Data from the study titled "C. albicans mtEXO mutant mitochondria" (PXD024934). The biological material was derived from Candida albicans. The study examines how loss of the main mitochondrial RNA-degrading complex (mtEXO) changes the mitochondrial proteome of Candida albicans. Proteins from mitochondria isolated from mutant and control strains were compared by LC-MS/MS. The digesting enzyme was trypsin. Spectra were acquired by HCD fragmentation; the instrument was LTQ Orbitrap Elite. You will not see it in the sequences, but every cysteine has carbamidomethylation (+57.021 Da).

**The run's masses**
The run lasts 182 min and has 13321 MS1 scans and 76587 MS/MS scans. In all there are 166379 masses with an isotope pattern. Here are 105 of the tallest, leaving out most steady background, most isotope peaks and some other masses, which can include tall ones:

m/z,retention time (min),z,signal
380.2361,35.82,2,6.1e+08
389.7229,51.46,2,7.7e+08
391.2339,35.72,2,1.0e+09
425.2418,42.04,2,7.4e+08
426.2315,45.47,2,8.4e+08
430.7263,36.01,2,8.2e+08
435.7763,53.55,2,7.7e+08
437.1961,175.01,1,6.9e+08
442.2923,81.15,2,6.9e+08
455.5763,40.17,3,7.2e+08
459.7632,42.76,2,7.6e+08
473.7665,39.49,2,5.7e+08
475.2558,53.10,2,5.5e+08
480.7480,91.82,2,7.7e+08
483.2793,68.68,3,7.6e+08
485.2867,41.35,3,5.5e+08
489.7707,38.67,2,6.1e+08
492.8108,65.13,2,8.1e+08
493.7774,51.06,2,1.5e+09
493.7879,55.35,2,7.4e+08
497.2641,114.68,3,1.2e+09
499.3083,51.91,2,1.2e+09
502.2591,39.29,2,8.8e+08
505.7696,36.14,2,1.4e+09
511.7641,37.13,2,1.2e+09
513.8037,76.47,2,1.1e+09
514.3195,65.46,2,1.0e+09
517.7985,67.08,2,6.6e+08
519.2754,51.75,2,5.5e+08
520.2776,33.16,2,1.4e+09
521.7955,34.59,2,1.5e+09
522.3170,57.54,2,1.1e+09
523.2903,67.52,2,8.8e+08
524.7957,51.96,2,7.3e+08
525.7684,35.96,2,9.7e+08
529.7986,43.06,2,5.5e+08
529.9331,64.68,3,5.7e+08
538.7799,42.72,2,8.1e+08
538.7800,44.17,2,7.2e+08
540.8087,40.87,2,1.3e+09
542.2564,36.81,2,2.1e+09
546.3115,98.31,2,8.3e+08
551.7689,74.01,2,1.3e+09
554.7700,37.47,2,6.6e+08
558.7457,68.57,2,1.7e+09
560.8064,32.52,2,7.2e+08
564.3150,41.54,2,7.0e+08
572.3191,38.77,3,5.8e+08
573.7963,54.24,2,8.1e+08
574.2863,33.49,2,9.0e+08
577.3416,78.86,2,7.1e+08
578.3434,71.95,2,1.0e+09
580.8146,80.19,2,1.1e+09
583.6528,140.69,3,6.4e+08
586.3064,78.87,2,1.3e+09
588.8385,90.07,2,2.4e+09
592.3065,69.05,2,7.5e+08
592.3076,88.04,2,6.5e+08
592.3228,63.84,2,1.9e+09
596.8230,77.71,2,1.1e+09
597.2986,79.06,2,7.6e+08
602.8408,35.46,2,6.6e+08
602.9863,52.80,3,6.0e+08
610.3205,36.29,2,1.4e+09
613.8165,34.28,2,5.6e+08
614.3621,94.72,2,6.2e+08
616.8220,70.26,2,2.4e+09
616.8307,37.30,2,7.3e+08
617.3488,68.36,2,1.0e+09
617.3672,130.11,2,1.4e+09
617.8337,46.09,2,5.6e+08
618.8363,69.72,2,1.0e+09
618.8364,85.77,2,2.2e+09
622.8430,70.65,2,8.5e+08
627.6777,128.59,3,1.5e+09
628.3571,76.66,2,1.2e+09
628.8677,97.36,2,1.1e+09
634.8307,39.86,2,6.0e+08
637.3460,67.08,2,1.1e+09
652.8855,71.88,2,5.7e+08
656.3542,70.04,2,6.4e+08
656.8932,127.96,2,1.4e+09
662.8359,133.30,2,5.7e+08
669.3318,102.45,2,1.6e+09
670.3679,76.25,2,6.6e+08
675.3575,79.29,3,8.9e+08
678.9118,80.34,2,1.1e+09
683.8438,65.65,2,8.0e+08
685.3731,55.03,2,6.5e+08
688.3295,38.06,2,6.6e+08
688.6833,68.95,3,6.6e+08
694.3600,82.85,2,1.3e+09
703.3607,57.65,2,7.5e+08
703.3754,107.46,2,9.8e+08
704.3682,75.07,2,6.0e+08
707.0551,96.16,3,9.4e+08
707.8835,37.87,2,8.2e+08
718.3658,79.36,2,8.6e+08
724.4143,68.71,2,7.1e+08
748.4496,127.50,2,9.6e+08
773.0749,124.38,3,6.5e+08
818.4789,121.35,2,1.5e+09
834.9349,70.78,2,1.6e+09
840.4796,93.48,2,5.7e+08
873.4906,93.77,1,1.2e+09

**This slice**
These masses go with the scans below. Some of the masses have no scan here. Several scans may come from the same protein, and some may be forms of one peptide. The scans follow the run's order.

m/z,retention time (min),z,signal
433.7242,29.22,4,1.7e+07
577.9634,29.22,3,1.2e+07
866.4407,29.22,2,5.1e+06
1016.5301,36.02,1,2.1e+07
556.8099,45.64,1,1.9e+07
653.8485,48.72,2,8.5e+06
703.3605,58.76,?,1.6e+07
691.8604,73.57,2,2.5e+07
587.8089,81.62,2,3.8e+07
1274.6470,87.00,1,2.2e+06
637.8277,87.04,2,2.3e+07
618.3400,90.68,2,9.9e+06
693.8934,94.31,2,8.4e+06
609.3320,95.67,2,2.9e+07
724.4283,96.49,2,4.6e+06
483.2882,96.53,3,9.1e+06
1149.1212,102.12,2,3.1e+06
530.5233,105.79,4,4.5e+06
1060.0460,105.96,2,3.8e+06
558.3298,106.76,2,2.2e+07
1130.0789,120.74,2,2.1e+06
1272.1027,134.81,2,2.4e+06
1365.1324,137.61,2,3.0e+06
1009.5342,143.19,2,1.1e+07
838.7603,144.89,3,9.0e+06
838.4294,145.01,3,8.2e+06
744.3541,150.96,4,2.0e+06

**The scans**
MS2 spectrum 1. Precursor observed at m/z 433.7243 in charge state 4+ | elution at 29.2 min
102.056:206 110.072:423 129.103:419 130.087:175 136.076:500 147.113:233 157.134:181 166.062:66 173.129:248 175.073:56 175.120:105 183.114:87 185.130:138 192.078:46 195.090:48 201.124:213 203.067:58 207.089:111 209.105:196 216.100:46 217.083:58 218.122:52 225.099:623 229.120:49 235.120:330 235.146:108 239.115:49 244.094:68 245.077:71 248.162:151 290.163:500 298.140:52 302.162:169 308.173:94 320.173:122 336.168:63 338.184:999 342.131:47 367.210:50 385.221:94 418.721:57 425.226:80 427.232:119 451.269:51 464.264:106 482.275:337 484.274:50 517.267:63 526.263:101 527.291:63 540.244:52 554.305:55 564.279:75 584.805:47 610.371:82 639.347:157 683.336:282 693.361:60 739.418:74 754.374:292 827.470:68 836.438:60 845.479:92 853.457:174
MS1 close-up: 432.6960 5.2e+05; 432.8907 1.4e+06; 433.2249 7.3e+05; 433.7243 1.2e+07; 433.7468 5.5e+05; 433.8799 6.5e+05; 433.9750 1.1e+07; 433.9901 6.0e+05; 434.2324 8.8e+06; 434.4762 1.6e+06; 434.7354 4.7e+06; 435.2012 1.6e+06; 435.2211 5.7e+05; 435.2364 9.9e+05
Best match: HSLPEDSINEKPHTK
Confidence: 99%
Other possibilities: none found
Fragment ions:
  102.056 imm. E
  110.072 imm. H
  129.103 y1-H2O
  130.087 y1-NH3
  147.113 y1
  173.129 internal SL-CO
  175.073 internal DS-CO
  183.114 internal SL-H2O
  201.124 internal SL
  203.067 internal DS
  207.089 b2-H2O
  216.100 internal NE-CO
  217.083 internal ED-CO
  218.122 b4^2+
  225.099 b2
  235.120 internal PH
  239.115 internal HT
  244.094 internal NE
  245.077 internal ED
  248.162 y2
  320.173 b3-H2O
  336.168 internal PHT
  338.184 b3
  342.131 internal PED
  367.210 y3-H2O
  385.221 y3
  418.721 y7-NH3^2+
  427.232 y7^2+
  464.264 y4-H2O
  482.275 y4
  527.291 y9^2+
  564.279 b5
  584.805 y10^2+
  610.371 y5
  739.418 y6
  836.438 y7-NH3
  853.457 y7

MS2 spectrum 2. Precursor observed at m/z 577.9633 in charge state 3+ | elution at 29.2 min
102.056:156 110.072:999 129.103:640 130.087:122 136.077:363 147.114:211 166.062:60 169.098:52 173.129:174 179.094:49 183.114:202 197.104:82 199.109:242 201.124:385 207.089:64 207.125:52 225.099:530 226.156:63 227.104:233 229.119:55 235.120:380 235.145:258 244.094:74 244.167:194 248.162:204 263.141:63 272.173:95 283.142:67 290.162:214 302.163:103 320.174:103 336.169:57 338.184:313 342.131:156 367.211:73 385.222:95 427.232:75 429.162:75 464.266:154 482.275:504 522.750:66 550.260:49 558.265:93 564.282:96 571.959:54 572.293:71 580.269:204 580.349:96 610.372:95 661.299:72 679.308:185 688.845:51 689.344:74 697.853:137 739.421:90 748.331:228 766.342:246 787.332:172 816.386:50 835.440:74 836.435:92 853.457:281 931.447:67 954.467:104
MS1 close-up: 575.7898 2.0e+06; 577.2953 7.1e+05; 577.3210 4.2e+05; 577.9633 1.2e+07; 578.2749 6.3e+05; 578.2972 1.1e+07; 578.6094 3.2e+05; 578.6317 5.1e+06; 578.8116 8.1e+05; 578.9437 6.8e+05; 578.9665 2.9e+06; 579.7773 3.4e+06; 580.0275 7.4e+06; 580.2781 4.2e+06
Same neutral mass as scan 1, at another charge and at about the same time. The peaks in common include that scan's y1, y2, y3, y4, y5, y6, y7 and y7^2+.
Best match: HSLPEDSINEKPHTK
Confidence: 99%
Other possibilities: none found
Fragment ions:
  102.056 imm. E
  110.072 imm. H
  129.103 y1-H2O
  130.087 y1-NH3
  147.114 y1
  173.129 internal SL-CO
  183.114 internal SL-H2O
  197.104 a2
  199.109 internal PE-CO
  201.124 internal SL
  207.089 b2-H2O
  207.125 internal PH-CO
  225.099 b2
  226.156 internal KP
  227.104 internal PE
  235.120 internal PH
  244.094 internal NE
  248.162 y2
  320.174 b3-H2O
  336.169 internal PHT
  338.184 b3
  342.131 internal PED
  367.211 y3-H2O
  385.222 y3
  427.232 y7^2+
  429.162 internal PEDS
  464.266 y4-H2O
  482.275 y4
  564.282 b5
  571.959 p-H2O^3+
  572.293 p-NH3^3+
  610.372 y5
  661.299 b6-H2O
  679.308 b6
  688.845 y12-H2O^2+
  689.344 y12-NH3^2+
  697.853 y12^2+
  739.421 y6
  748.331 b7-H2O
  766.342 b7
  835.440 y7-H2O
  836.435 y7-NH3
  853.457 y7

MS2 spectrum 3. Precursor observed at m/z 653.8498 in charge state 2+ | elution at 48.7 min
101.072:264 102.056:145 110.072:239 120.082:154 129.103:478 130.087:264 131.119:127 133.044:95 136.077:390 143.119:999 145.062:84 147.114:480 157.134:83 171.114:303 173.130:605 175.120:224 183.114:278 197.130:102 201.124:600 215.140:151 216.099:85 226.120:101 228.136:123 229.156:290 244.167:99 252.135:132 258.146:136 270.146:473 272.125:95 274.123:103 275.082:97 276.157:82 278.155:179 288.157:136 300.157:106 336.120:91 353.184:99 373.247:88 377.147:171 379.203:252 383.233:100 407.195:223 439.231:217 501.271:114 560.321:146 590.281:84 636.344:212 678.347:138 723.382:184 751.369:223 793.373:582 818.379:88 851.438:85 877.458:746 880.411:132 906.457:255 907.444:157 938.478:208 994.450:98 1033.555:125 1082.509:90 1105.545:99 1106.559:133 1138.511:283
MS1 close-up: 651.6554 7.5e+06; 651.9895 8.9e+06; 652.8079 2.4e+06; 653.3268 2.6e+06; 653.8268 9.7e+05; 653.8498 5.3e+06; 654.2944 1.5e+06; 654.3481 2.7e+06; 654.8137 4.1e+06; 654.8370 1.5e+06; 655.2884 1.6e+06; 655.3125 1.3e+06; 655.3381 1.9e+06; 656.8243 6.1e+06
Best match: LSSLIN[+0.9840]GSQGTTK
Confidence: 99%
Other possibilities: none found
Fragment ions:
  101.072 imm. Q
  129.103 y1-H2O
  130.087 y1-NH3
  147.114 y1
  173.130 a2
  183.114 b2-H2O
  201.124 b2
  270.146 b3-H2O
  288.157 b3
  383.233 b4-H2O
  501.271 y10-H2O^2+
  678.347 y7
  793.373 y8
  906.457 y9

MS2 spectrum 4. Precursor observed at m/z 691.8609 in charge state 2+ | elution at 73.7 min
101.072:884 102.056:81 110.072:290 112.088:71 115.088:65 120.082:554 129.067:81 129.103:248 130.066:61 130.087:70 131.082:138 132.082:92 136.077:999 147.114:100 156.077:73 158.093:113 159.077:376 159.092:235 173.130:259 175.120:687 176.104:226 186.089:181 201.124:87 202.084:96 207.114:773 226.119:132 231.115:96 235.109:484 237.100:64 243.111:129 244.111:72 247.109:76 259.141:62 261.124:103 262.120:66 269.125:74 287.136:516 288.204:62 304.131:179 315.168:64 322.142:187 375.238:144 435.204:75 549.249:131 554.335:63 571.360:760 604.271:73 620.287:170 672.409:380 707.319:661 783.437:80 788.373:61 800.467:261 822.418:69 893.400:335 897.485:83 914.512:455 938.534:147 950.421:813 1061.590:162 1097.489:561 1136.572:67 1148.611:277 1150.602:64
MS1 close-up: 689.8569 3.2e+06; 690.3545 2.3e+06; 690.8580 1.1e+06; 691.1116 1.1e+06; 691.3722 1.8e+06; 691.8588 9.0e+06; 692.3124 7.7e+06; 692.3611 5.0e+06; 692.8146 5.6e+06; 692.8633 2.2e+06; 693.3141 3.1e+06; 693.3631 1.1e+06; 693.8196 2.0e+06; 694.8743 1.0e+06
Best match: YASFNQTPVSLR
Confidence: 99%
Other possibilities: none found
Fragment ions:
  101.072 imm. Q
  112.088 imm. R-NH3
  120.082 imm. F
  131.082 internal AS-CO
  136.077 imm. Y
  158.093 y1-NH3
  159.077 internal AS
  173.130 internal SL-CO
  175.120 y1
  201.124 internal SL
  207.114 a2
  235.109 b2
  243.111 internal NQ
  262.120 internal FN
  288.204 y2
  304.131 b3-H2O
  322.142 b3
  375.238 y3
  554.335 y5-NH3
  571.360 y5
  672.409 y6
  783.437 y7-NH3
  800.467 y7
  897.485 y8-NH3
  914.512 y8
  1061.590 y9
  1148.611 y10

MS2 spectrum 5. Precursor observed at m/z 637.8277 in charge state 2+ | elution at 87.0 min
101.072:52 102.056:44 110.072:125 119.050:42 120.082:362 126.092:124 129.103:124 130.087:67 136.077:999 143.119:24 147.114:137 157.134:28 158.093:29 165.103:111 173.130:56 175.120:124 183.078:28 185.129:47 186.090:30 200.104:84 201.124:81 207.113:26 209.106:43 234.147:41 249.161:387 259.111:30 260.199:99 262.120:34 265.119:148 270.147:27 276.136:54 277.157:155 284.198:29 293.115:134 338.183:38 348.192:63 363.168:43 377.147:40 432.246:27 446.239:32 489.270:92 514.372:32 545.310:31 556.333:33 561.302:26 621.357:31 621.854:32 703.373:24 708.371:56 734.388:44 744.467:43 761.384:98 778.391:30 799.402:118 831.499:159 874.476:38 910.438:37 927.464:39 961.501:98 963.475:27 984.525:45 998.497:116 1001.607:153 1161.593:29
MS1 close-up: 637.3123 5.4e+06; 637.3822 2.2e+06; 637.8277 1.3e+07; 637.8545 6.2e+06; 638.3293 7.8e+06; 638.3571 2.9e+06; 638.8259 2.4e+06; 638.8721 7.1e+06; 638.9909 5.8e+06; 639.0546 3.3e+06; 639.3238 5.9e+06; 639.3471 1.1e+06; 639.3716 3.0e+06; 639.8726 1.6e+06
Best match: LYAQYFGGDLK
Confidence: 99%
Other possibilities: none found
Fragment ions:
  101.072 imm. Q
  120.082 imm. F
  129.103 y1-H2O
  130.087 y1-NH3
  136.077 imm. Y
  147.114 y1
  200.104 internal AQ
  249.161 a2
  260.199 y2
  262.120 internal FGG
  277.157 b2
  348.192 b3
  363.168 internal YAQ
  377.147 internal FGGD
  432.246 y4
  489.270 y5
  799.402 y7
  910.438 y8-NH3
  927.464 y8
  998.497 y9

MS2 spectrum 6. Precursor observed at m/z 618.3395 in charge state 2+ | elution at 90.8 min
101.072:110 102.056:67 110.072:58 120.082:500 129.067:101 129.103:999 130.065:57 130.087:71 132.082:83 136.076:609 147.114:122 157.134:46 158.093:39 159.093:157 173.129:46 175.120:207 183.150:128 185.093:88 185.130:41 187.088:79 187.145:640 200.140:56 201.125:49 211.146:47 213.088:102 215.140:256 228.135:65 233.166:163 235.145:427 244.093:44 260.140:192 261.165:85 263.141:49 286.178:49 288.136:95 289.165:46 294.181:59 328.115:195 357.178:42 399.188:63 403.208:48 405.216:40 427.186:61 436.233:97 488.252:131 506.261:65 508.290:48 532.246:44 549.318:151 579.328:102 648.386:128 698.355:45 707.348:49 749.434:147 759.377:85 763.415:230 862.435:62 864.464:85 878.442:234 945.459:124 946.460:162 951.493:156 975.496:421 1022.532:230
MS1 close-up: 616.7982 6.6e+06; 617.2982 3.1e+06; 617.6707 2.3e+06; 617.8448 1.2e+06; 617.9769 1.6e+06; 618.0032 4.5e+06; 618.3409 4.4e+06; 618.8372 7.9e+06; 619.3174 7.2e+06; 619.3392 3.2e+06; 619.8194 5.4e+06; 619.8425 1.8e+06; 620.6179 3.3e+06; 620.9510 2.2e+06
Best match: FLINEITGSNK
Confidence: 99%
Other possibilities: none found
Fragment ions:
  102.056 imm. E
  120.082 imm. F
  129.103 y1-H2O
  130.087 y1-NH3
  147.114 y1
  233.166 a2
  261.165 b2
  405.216 y4
  488.252 y9^2+
  506.261 y5
  862.435 y8
  975.496 b9
Probably co-isolated: TLASDGIAGLYR [z=2] - y1 175.120, b2 215.140, b3 286.178, y4 508.290, y5 579.328, y7 749.434, y8 864.464, y9 951.493, y10 1022.532

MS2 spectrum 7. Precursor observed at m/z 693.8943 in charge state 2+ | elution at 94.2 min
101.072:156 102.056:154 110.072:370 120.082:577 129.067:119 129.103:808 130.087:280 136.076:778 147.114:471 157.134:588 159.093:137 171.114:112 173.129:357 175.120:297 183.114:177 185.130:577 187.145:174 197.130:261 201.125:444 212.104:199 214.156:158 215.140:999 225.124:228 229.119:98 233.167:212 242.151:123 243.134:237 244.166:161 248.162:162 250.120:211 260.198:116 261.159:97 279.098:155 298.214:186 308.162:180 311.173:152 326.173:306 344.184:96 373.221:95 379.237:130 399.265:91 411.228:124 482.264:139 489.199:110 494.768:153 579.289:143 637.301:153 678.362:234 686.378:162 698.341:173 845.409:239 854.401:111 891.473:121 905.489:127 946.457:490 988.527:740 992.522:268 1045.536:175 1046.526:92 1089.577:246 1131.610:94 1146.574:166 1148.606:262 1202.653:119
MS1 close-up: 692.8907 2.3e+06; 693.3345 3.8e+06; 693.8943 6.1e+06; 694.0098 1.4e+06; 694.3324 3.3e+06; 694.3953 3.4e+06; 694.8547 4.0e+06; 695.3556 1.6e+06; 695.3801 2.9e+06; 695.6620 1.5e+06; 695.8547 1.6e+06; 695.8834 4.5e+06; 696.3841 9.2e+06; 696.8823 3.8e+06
Best match: AIITPNVVEFQR
Confidence: 99%
Other possibilities: none found
Fragment ions:
  101.072 imm. Q
  102.056 imm. E
  120.082 imm. F
  157.134 a2
  175.120 y1
  185.130 b2
  298.214 b3
  311.173 internal PNV
  399.265 b4
  494.768 y8^2+
  579.289 y4
  678.362 y5
  891.473 y7
  988.527 y8
  1089.577 y9
  1202.653 y10
Probably co-isolated: ELTVTFTDAYTK [z=2] - y1 147.114, b2 243.134, y2 248.162, b3 344.184, y3 411.228, y4 482.264, y6 698.341, y7 845.409, y8 946.457, y10 1146.574

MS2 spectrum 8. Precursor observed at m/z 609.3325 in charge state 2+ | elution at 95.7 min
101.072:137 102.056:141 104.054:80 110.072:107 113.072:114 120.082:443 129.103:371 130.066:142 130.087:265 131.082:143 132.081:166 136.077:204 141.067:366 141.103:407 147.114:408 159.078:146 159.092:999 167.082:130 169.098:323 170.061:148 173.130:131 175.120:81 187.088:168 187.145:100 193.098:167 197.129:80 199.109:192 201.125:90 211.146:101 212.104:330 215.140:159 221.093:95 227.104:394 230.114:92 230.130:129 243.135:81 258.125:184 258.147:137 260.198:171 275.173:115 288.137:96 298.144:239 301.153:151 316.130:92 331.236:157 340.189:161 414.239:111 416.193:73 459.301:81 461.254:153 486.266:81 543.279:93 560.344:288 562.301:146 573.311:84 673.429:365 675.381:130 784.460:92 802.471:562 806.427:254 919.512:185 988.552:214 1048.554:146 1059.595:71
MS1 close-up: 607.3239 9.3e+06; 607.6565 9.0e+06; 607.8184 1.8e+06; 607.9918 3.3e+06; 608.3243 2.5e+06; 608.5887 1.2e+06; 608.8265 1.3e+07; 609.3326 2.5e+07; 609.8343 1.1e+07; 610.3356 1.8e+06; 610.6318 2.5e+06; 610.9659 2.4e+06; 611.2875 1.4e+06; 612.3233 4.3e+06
Best match: GTAWELTQALK
Confidence: 99%
Other possibilities: none found
Fragment ions:
  101.072 imm. Q
  102.056 imm. E
  129.103 y1-H2O
  130.087 y1-NH3
  131.082 a2
  141.067 b2-H2O
  147.114 y1
  159.078 b2
  159.092 imm. W
  212.104 b3-H2O
  230.114 b3
  260.198 y2
  301.153 internal TQA
  331.236 y3
  414.239 internal LTQA
  416.193 b4
  459.301 y4
  486.266 y8-NH3^2+
  560.344 y5
  673.429 y6
  784.460 y7-H2O
  802.471 y7
  988.552 y8
  1059.595 y9

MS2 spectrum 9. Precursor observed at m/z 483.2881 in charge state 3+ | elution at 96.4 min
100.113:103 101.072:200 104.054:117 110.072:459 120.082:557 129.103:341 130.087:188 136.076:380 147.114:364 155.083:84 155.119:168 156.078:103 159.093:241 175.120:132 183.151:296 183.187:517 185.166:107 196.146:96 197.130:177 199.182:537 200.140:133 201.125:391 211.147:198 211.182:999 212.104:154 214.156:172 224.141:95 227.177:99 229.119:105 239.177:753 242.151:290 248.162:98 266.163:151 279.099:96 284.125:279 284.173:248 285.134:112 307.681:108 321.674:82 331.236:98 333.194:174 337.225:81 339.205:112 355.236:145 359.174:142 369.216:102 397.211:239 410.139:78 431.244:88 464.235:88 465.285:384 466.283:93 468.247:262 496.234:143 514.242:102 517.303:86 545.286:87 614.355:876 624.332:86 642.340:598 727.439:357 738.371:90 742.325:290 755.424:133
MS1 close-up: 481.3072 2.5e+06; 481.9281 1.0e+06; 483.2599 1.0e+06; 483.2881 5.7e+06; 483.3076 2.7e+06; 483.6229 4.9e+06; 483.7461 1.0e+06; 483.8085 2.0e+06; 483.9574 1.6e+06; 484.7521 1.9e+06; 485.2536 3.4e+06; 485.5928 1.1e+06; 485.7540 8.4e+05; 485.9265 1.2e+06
Best match: QLIQPLLPNFHK
Confidence: 99%
Other possibilities: none found
Fragment ions:
  101.072 a1
  110.072 imm. H
  120.082 imm. F
  129.103 y1-H2O
  130.087 y1-NH3
  147.114 y1
  214.156 a2
  224.141 b2-H2O
  242.151 b2
  266.163 y2-H2O
  284.173 y2
  321.674 y5^2+
  337.225 b3-H2O
  339.205 internal IQP
  355.236 b3
  359.174 internal PNF
  431.244 y3
  465.285 b4-H2O
  496.234 internal PNFH
  545.286 y4
  642.340 y5
  755.424 y6

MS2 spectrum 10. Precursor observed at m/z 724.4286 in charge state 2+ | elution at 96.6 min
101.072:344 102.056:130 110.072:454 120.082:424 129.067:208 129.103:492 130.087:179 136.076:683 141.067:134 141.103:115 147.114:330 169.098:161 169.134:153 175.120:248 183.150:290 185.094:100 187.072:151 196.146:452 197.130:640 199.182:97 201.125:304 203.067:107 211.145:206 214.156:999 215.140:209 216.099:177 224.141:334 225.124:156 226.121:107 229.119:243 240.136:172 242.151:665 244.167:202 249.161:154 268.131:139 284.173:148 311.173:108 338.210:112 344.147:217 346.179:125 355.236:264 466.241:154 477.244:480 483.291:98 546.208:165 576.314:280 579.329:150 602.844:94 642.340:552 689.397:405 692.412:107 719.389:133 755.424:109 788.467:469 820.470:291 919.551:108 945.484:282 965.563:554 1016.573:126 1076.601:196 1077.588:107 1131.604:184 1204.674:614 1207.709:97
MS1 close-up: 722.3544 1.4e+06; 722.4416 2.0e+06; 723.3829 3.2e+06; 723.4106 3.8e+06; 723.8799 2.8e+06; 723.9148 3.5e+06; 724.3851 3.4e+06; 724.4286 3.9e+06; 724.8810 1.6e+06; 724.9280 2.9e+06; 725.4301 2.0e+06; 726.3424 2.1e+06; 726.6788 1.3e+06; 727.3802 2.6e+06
The same neutral mass as scan 9, at another charge and at about the same time. The peaks in common include scan 9's b2, b3, y1, y2, y5 and y6.
Best match: QLIQPLLPNFHK
Confidence: 99%
Other possibilities: none found
Fragment ions:
  101.072 a1
  110.072 imm. H
  120.082 imm. F
  129.103 y1-H2O
  130.087 y1-NH3
  147.114 y1
  214.156 a2
  224.141 b2-H2O
  225.124 b2-NH3
  242.151 b2
  284.173 y2
  338.210 b3-NH3
  355.236 b3
  483.291 b4
  642.340 y5
  755.424 y6
  965.563 y8
  1076.601 y9-NH3
Probably co-isolated: SDIDDIVLVGGSTR [z=2] - y1 175.120, b2 203.067, y5 477.244, b5 546.208, y6 576.314, y7 689.397, y8 788.467, y10 1016.573, y11 1131.604

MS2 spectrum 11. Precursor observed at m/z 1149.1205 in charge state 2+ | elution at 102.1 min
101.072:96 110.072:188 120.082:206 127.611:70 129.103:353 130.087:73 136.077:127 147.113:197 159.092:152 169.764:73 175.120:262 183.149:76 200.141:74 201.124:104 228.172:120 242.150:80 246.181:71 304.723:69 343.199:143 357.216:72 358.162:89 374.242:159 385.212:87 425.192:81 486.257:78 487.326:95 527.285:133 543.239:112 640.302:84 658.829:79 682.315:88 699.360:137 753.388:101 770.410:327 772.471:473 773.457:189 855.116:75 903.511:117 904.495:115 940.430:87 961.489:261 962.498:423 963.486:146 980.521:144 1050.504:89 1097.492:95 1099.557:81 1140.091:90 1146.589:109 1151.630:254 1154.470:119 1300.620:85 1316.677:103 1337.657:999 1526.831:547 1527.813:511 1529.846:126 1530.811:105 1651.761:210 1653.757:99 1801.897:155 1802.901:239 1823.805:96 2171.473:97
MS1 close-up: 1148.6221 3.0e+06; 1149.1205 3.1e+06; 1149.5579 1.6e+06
Best match: VKDLENAPLGLNEMPSTIQVK selected as M+1
Confidence: 99%
Other possibilities: none found
Fragment ions:
  101.072 imm. Q
  129.103 y1-H2O
  130.087 y1-NH3
  147.113 y1
  228.172 b2
  246.181 y2
  343.199 b3
  357.216 y3-NH3
  358.162 internal DLE
  374.242 y3
  486.257 internal KDLE
  487.326 y4
  527.285 internal PSTIQ
  699.360 b6
  753.388 b7-NH3
  770.410 b7
  772.471 y7
  903.511 y8
  1140.091 p-NH3^2+
  1146.589 y10
  1316.677 y12
  1526.831 y14

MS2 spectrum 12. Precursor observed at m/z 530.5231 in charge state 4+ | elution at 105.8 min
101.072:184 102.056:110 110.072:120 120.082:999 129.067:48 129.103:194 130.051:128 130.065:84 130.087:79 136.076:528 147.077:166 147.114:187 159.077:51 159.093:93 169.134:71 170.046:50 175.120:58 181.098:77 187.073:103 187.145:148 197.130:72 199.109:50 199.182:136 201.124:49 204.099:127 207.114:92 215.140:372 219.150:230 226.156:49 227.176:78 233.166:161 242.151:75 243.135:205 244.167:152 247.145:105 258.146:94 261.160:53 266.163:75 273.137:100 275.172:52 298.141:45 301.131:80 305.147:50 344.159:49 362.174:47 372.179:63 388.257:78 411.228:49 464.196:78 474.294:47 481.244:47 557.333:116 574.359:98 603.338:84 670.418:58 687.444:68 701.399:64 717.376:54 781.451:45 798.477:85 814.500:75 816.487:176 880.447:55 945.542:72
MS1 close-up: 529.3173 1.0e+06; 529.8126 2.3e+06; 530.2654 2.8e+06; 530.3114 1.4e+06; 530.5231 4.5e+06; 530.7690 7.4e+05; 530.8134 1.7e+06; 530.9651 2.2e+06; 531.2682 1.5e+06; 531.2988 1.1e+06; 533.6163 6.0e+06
Best match: NWYAQSFQELTELHKPK
Confidence: 90%
Other possibilities: none found
Fragment ions:
  101.072 imm. Q
  102.056 imm. E
  110.072 imm. H
  120.082 imm. F
  129.103 y1-H2O
  130.087 y1-NH3
  136.076 imm. Y
  147.114 y1
  159.093 imm. W
  226.156 y2-H2O
  244.167 y2
  273.137 a2
  301.131 b2
  464.196 b3
  474.294 y8-H2O^2+
  481.244 internal TELH
  603.338 y10-NH3^2+

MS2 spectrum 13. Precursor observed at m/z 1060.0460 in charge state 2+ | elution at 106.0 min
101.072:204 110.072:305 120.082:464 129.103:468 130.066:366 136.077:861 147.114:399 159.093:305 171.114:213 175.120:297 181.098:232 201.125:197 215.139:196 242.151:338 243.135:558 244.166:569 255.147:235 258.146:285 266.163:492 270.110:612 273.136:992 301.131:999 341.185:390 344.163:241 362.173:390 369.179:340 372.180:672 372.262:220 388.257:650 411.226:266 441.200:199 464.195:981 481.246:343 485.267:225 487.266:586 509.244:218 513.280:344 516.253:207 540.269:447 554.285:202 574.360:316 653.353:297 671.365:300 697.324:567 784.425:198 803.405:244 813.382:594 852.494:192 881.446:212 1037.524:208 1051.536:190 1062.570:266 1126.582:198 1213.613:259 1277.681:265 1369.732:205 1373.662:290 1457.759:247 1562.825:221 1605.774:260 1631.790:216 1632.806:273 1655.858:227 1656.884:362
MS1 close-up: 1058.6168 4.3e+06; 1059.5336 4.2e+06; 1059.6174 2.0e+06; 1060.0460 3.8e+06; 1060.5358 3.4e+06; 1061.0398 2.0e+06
The same neutral mass as scan 12, in a different charge state and at about the same time. The peaks in common include scan 12's b2, b3, y1 and y2.
Best match: NWYAQSFQELTELHKPK
Confidence: 85%
Other possibilities: something else (prob. 15%)
Fragment ions:
  101.072 imm. Q
  110.072 imm. H
  120.082 imm. F
  129.103 y1-H2O
  136.077 imm. Y
  147.114 y1
  159.093 imm. W
  244.166 y2
  273.136 a2
  301.131 b2
  372.262 y3
  464.195 b3
  481.246 internal TELH
  852.494 y7
  1051.536 p-NH3^2+

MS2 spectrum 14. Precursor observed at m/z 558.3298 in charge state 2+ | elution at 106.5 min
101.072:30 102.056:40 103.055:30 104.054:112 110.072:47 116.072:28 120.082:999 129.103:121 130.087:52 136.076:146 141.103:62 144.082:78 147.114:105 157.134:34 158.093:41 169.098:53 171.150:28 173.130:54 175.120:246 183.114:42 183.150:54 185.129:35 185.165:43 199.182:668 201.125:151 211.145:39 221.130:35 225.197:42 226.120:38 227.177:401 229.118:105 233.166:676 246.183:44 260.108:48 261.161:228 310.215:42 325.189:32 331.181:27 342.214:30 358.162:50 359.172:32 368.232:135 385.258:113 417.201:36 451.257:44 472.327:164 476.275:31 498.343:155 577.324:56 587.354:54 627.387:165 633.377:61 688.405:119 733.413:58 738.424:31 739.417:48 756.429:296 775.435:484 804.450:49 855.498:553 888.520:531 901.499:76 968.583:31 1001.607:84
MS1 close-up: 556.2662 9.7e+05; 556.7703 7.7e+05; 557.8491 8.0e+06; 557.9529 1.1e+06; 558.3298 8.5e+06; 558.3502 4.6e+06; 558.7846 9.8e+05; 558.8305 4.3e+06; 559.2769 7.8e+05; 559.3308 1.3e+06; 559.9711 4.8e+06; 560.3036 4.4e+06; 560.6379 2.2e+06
Best match: FIVEELPIR
Confidence: 99%
Other possibilities: none found
Fragment ions:
  102.056 imm. E
  120.082 imm. F
  158.093 y1-NH3
  175.120 y1
  183.150 internal LP-CO
  201.125 internal VE-CO
  211.145 internal LP
  229.118 internal VE
  233.166 a2
  261.161 b2
  358.162 internal VEE
  368.232 y3-NH3
  385.258 y3
  498.343 y4
  627.387 y5
  738.424 y6-H2O
  756.429 y6
  855.498 y7
  968.583 y8

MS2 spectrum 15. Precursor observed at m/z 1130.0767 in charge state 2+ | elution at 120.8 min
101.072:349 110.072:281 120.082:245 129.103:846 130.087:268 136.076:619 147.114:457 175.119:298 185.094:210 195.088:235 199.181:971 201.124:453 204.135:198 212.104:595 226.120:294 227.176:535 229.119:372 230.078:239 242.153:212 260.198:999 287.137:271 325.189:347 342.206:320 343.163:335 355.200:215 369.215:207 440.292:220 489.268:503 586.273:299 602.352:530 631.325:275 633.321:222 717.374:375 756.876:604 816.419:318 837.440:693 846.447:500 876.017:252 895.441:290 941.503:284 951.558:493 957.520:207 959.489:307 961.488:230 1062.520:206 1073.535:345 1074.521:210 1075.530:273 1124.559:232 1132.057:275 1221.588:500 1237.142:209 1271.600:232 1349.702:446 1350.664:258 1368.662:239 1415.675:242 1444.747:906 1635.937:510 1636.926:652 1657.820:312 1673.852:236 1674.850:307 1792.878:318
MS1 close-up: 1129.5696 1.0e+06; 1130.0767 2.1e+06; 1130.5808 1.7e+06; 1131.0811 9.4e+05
Best match: LIDEDPNLKFDEIDINDLK
Confidence: 99%
Other possibilities: none found
Fragment ions:
  120.082 imm. F
  129.103 y1-H2O
  130.087 y1-NH3
  147.114 y1
  199.181 a2
  201.124 internal ID-CO
  212.104 internal PN
  227.176 b2
  229.119 internal ID
  230.078 internal ND
  260.198 y2
  325.189 internal PNL
  342.206 b3
  343.163 internal DIN
  489.268 y4
  586.273 b5
  602.352 y5
  717.374 y6
  837.440 y14^2+
  941.503 y8-H2O
  959.489 y8
  1073.535 y18^2+
  1074.521 y9
  1075.530 y9 M+1
  1221.588 y10
  1349.702 y11
  1444.747 y12-H2O
  1657.820 b14
  1673.852 y14
  1674.850 y14 M+1

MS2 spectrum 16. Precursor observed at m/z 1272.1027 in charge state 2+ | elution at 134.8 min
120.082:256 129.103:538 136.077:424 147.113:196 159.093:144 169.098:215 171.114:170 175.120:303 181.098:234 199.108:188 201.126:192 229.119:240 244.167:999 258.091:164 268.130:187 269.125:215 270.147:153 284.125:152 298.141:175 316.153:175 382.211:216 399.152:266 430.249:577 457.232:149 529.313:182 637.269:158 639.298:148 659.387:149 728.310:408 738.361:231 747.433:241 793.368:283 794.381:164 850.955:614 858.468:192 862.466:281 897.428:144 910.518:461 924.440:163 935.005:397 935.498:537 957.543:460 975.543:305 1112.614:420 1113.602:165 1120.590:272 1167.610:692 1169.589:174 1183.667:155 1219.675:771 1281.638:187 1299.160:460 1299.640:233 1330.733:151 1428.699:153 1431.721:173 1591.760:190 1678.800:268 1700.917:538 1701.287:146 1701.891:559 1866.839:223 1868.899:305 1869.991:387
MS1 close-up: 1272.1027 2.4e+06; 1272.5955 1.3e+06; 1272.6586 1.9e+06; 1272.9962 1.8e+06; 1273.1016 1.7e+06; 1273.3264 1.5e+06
Best match: VESPTYGMSYFNPCPGNIVWPK
Confidence: 99%
Other possibilities: none found
Fragment ions:
  120.082 imm. F
  129.103 y1-H2O
  136.077 imm. Y
  147.113 y1
  159.093 imm. W
  201.126 a2
  229.119 b2
  244.167 y2
  269.125 internal PGN
  298.141 b3-H2O
  316.153 b3
  382.211 internal PGNI
  430.249 y3
  529.313 y4
  637.269 internal PTYGMS
  639.298 internal PCPGNI
  910.518 y8
  1167.610 y10
  1281.638 y11
  1428.699 y12
  1591.760 y13
  1678.800 y14
  1866.839 y16

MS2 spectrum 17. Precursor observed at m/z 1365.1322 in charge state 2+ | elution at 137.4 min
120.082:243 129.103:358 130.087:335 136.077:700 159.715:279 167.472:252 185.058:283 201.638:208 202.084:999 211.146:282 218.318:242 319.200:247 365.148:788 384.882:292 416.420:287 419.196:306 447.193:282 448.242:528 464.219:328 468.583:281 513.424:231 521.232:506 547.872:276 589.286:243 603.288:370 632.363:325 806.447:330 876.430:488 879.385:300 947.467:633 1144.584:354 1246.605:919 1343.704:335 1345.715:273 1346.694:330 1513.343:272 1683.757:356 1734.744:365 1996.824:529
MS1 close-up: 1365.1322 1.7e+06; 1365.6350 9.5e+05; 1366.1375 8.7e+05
Best match: SNYVGVICTDCNVGEIAEDAIETAK selected as M+1
Confidence: 70%
Other possibilities: SNYVGVICTDCN[+0.9840]VGEIAEDAIETAK (prob. 15%)
Fragment ions for the leading candidate:
  129.103 y1-H2O
  130.087 y1-NH3
  136.077 imm. Y
  185.058 b2-NH3
  202.084 b2
  319.200 y3
  365.148 b3
  447.193 b4-NH3
  448.242 y4
  464.219 b4
  521.232 b5
  603.288 b6-NH3
  632.363 y6
  876.430 y8
  947.467 y9
  1246.605 y12

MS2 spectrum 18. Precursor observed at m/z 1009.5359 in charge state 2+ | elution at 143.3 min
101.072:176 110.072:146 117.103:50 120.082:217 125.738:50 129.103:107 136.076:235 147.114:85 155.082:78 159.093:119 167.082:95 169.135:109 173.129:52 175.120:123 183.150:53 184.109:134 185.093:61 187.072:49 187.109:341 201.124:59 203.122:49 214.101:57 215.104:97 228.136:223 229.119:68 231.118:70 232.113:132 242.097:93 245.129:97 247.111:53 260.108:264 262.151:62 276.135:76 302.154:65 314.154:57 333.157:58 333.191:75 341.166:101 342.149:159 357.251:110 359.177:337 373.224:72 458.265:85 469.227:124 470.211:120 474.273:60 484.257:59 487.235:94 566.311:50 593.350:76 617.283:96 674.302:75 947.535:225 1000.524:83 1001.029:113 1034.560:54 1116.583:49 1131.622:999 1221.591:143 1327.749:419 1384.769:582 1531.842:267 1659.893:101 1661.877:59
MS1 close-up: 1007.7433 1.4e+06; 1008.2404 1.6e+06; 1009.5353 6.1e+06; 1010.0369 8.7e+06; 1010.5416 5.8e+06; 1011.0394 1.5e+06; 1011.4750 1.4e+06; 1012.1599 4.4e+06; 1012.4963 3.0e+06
Best match: QMVQFGPVPSPGSIFLASR
Confidence: 99%
Other possibilities: none found
Fragment ions:
  101.072 a1
  120.082 imm. F
  155.082 internal GP
  167.082 internal PS-H2O
  173.129 internal SI-CO
  175.120 y1
  185.093 internal PS
  201.124 internal SI
  203.122 internal MV-CO
  228.136 internal VQ
  231.118 internal MV
  232.113 a2
  242.097 b2-H2O
  245.129 y2-NH3
  260.108 b2
  262.151 y2
  276.135 internal QF
  302.154 internal FGP
  333.157 internal QFG
  333.191 y3
  341.166 b3-H2O
  342.149 b3-NH3
  359.177 b3
  469.227 b4-H2O
  470.211 b4-NH3
  474.273 y9^2+
  487.235 b4
  566.311 y11^2+
  593.350 y5
  617.283 b5-NH3
  674.302 b6-NH3
  947.535 y9
  1000.524 p-H2O^2+
  1001.029 p-NH3^2+
  1034.560 y10
  1131.622 y11
  1327.749 y13
  1384.769 y14
  1531.842 y15
  1659.893 y16

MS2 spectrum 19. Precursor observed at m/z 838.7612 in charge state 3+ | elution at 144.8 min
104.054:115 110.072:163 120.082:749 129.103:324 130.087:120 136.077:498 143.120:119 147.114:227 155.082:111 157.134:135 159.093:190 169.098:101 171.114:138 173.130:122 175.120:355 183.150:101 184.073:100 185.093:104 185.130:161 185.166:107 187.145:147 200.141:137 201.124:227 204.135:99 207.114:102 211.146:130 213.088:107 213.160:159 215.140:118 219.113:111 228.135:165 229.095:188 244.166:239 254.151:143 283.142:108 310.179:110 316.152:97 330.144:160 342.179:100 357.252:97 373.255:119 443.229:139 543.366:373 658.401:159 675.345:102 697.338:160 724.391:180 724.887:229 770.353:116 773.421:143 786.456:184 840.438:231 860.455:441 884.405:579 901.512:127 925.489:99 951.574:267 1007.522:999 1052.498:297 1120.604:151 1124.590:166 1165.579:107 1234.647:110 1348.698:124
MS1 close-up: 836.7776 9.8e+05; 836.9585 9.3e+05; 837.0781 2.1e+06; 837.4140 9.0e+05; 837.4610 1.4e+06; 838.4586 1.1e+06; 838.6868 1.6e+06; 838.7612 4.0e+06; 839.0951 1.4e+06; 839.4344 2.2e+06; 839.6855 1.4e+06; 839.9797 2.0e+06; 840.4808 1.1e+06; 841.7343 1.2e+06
Best match: IPDSLEDNPAINNIFSDDGIVVR selected as M+1
Confidence: 99%
Other possibilities: none found
Fragment ions:
  120.082 imm. F
  143.120 internal GI-CO
  157.134 internal AI-CO
  169.098 internal PA
  171.114 internal GI
  173.130 internal SL-CO
  175.120 y1
  183.150 a2
  185.093 internal PD-CO
  185.130 internal AI
  185.166 internal IV-CO
  200.141 internal IN-CO
  201.124 internal SL
  211.146 b2
  213.088 internal PD
  213.160 internal IV
  228.135 internal IN
  229.095 internal NN
  283.142 internal NPA
  316.152 internal DSL
  342.179 internal INN
  373.255 y3
  543.366 y5
  773.421 y7
  860.455 y8
  884.405 b8
  1007.522 y9
  1052.498 b10
  1120.604 y10
  1165.579 b11
  1234.647 y11
  1348.698 y12

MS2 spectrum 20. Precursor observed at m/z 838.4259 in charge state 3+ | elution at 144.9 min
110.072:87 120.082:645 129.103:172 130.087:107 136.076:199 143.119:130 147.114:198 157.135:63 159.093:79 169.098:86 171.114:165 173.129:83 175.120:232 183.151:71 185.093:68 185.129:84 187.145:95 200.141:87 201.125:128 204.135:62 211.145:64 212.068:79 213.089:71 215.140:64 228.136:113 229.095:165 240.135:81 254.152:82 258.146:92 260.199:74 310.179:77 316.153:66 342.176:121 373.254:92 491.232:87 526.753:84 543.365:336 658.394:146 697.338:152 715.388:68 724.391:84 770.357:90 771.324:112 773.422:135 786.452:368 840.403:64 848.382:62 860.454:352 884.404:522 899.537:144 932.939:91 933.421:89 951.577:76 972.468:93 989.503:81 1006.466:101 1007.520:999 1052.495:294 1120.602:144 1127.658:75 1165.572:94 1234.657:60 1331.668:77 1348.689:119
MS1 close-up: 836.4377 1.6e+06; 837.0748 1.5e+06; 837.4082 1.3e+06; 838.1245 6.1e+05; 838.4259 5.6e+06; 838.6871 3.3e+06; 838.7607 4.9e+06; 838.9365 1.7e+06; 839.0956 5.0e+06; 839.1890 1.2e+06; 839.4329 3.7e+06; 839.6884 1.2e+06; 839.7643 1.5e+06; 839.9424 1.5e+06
Best match: IPDSLEDNPAINNIFSDDGIVVR
Confidence: 99%
Other possibilities: none found
Fragment ions:
  120.082 imm. F
  143.119 internal GI-CO
  157.135 internal AI-CO
  169.098 internal PA
  171.114 internal GI
  173.129 internal SL-CO
  175.120 y1
  183.151 a2
  185.093 internal PD-CO
  185.129 internal AI
  200.141 internal IN-CO
  201.125 internal SL
  211.145 b2
  213.089 internal PD
  228.136 internal IN
  229.095 internal NN
  316.153 internal DSL
  342.176 internal INN
  373.254 y3
  543.365 y5
  658.394 y6
  770.357 b7
  773.422 y7
  860.454 y8
  884.404 b8
  989.503 y9-H2O
  1007.520 y9
  1052.495 b10
  1120.602 y10
  1165.572 b11
  1234.657 y11
  1331.668 y12-NH3
  1348.689 y12

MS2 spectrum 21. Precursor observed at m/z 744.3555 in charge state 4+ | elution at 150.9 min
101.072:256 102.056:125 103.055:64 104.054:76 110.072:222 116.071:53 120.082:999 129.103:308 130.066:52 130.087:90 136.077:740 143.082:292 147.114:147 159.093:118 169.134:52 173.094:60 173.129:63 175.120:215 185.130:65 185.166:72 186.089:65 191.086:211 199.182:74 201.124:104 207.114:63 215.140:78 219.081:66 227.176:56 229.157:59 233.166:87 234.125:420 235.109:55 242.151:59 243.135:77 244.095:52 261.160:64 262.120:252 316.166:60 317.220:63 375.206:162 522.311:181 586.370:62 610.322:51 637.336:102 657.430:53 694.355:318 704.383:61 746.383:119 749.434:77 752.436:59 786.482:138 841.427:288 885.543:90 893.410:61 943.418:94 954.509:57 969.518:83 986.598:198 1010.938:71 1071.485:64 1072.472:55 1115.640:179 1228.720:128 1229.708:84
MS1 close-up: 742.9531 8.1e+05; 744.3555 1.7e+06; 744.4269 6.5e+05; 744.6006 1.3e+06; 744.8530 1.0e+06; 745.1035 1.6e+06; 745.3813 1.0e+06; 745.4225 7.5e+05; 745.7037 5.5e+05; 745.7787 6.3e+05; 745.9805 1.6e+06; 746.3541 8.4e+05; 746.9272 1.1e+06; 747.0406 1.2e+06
Best match: SMQTSNVHEYLHESFTELFGDSIFR
Confidence: 90%
Other possibilities: none found
Fragment ions:
  101.072 imm. Q
  102.056 imm. E
  104.054 imm. M
  110.072 imm. H
  120.082 imm. F
  136.077 imm. Y
  175.120 y1
  191.086 a2
  219.081 b2
  522.311 y4
  637.336 y5
  694.355 y6
  841.427 y7
  954.509 y8
  1010.938 b17^2+

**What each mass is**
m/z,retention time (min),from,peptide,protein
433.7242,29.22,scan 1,HSLPEDSINEKPHTK,PDK2
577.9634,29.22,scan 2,HSLPEDSINEKPHTK,PDK2
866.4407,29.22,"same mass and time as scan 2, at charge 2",HSLPEDSINEKPHTK,PDK2
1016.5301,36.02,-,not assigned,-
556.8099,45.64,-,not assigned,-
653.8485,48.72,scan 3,LSSLIN[+0.9840]GSQGTTK,PDK2
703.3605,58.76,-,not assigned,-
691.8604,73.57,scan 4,YASFNQTPVSLR,PDK2
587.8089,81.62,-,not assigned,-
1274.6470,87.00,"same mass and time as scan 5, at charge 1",LYAQYFGGDLK,PDK2
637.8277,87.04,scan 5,LYAQYFGGDLK,PDK2
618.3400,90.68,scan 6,FLINEITGSNK,CAALFM_C602030CA
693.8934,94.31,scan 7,AIITPNVVEFQR,CAALFM_C602030CA
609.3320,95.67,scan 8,GTAWELTQALK,PDK2
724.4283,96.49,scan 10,QLIQPLLPNFHK,CAALFM_C602030CA
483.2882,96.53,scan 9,QLIQPLLPNFHK,CAALFM_C602030CA
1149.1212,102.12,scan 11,VKDLENAPLGLNEMPSTIQVK selected as M+1,PDK2
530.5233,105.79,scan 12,NWYAQSFQELTELHKPK,PDK2
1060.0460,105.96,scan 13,NWYAQSFQELTELHKPK,PDK2
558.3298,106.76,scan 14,FIVEELPIR,PDK2
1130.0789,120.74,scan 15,LIDEDPNLKFDEIDINDLK,PDK2
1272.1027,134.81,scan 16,VESPTYGMSYFNPCPGNIVWPK,PDK2
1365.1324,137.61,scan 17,SNYVGVICTDCNVGEIAEDAIETAK selected as M+1 (uncertain),PDK2
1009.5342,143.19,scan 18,QMVQFGPVPSPGSIFLASR,PDK2
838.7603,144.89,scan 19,IPDSLEDNPAINNIFSDDGIVVR selected as M+1,PDK2
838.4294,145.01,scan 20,IPDSLEDNPAINNIFSDDGIVVR,PDK2
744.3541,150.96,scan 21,SMQTSNVHEYLHESFTELFGDSIFR,CAALFM_C602030CA

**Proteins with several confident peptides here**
- Scans 1, 2, 3, 4, 5, 8, 11, 12, 13, 14, 15, 16, 17, 18, 19 and 20: 13 peptides of Protein-serine/threonine kinase (PDK2, A0A1D8PTU9). These scans cover residues 2-12, 18-57, 62-99, 115-129, 135-157, 180-201, 284-296, 300-324, 384-402 and 475-485 of its 511 residues.
- Scans 6, 7, 9, 10 and 21: 4 peptides of ATP-dependent (S)-NAD(P)H-hydrate dehydratase (CAALFM_C602030CA, Q59M69). These scans cover residues 16-27, 196-207, 257-267 and 349-373 of its 377 residues.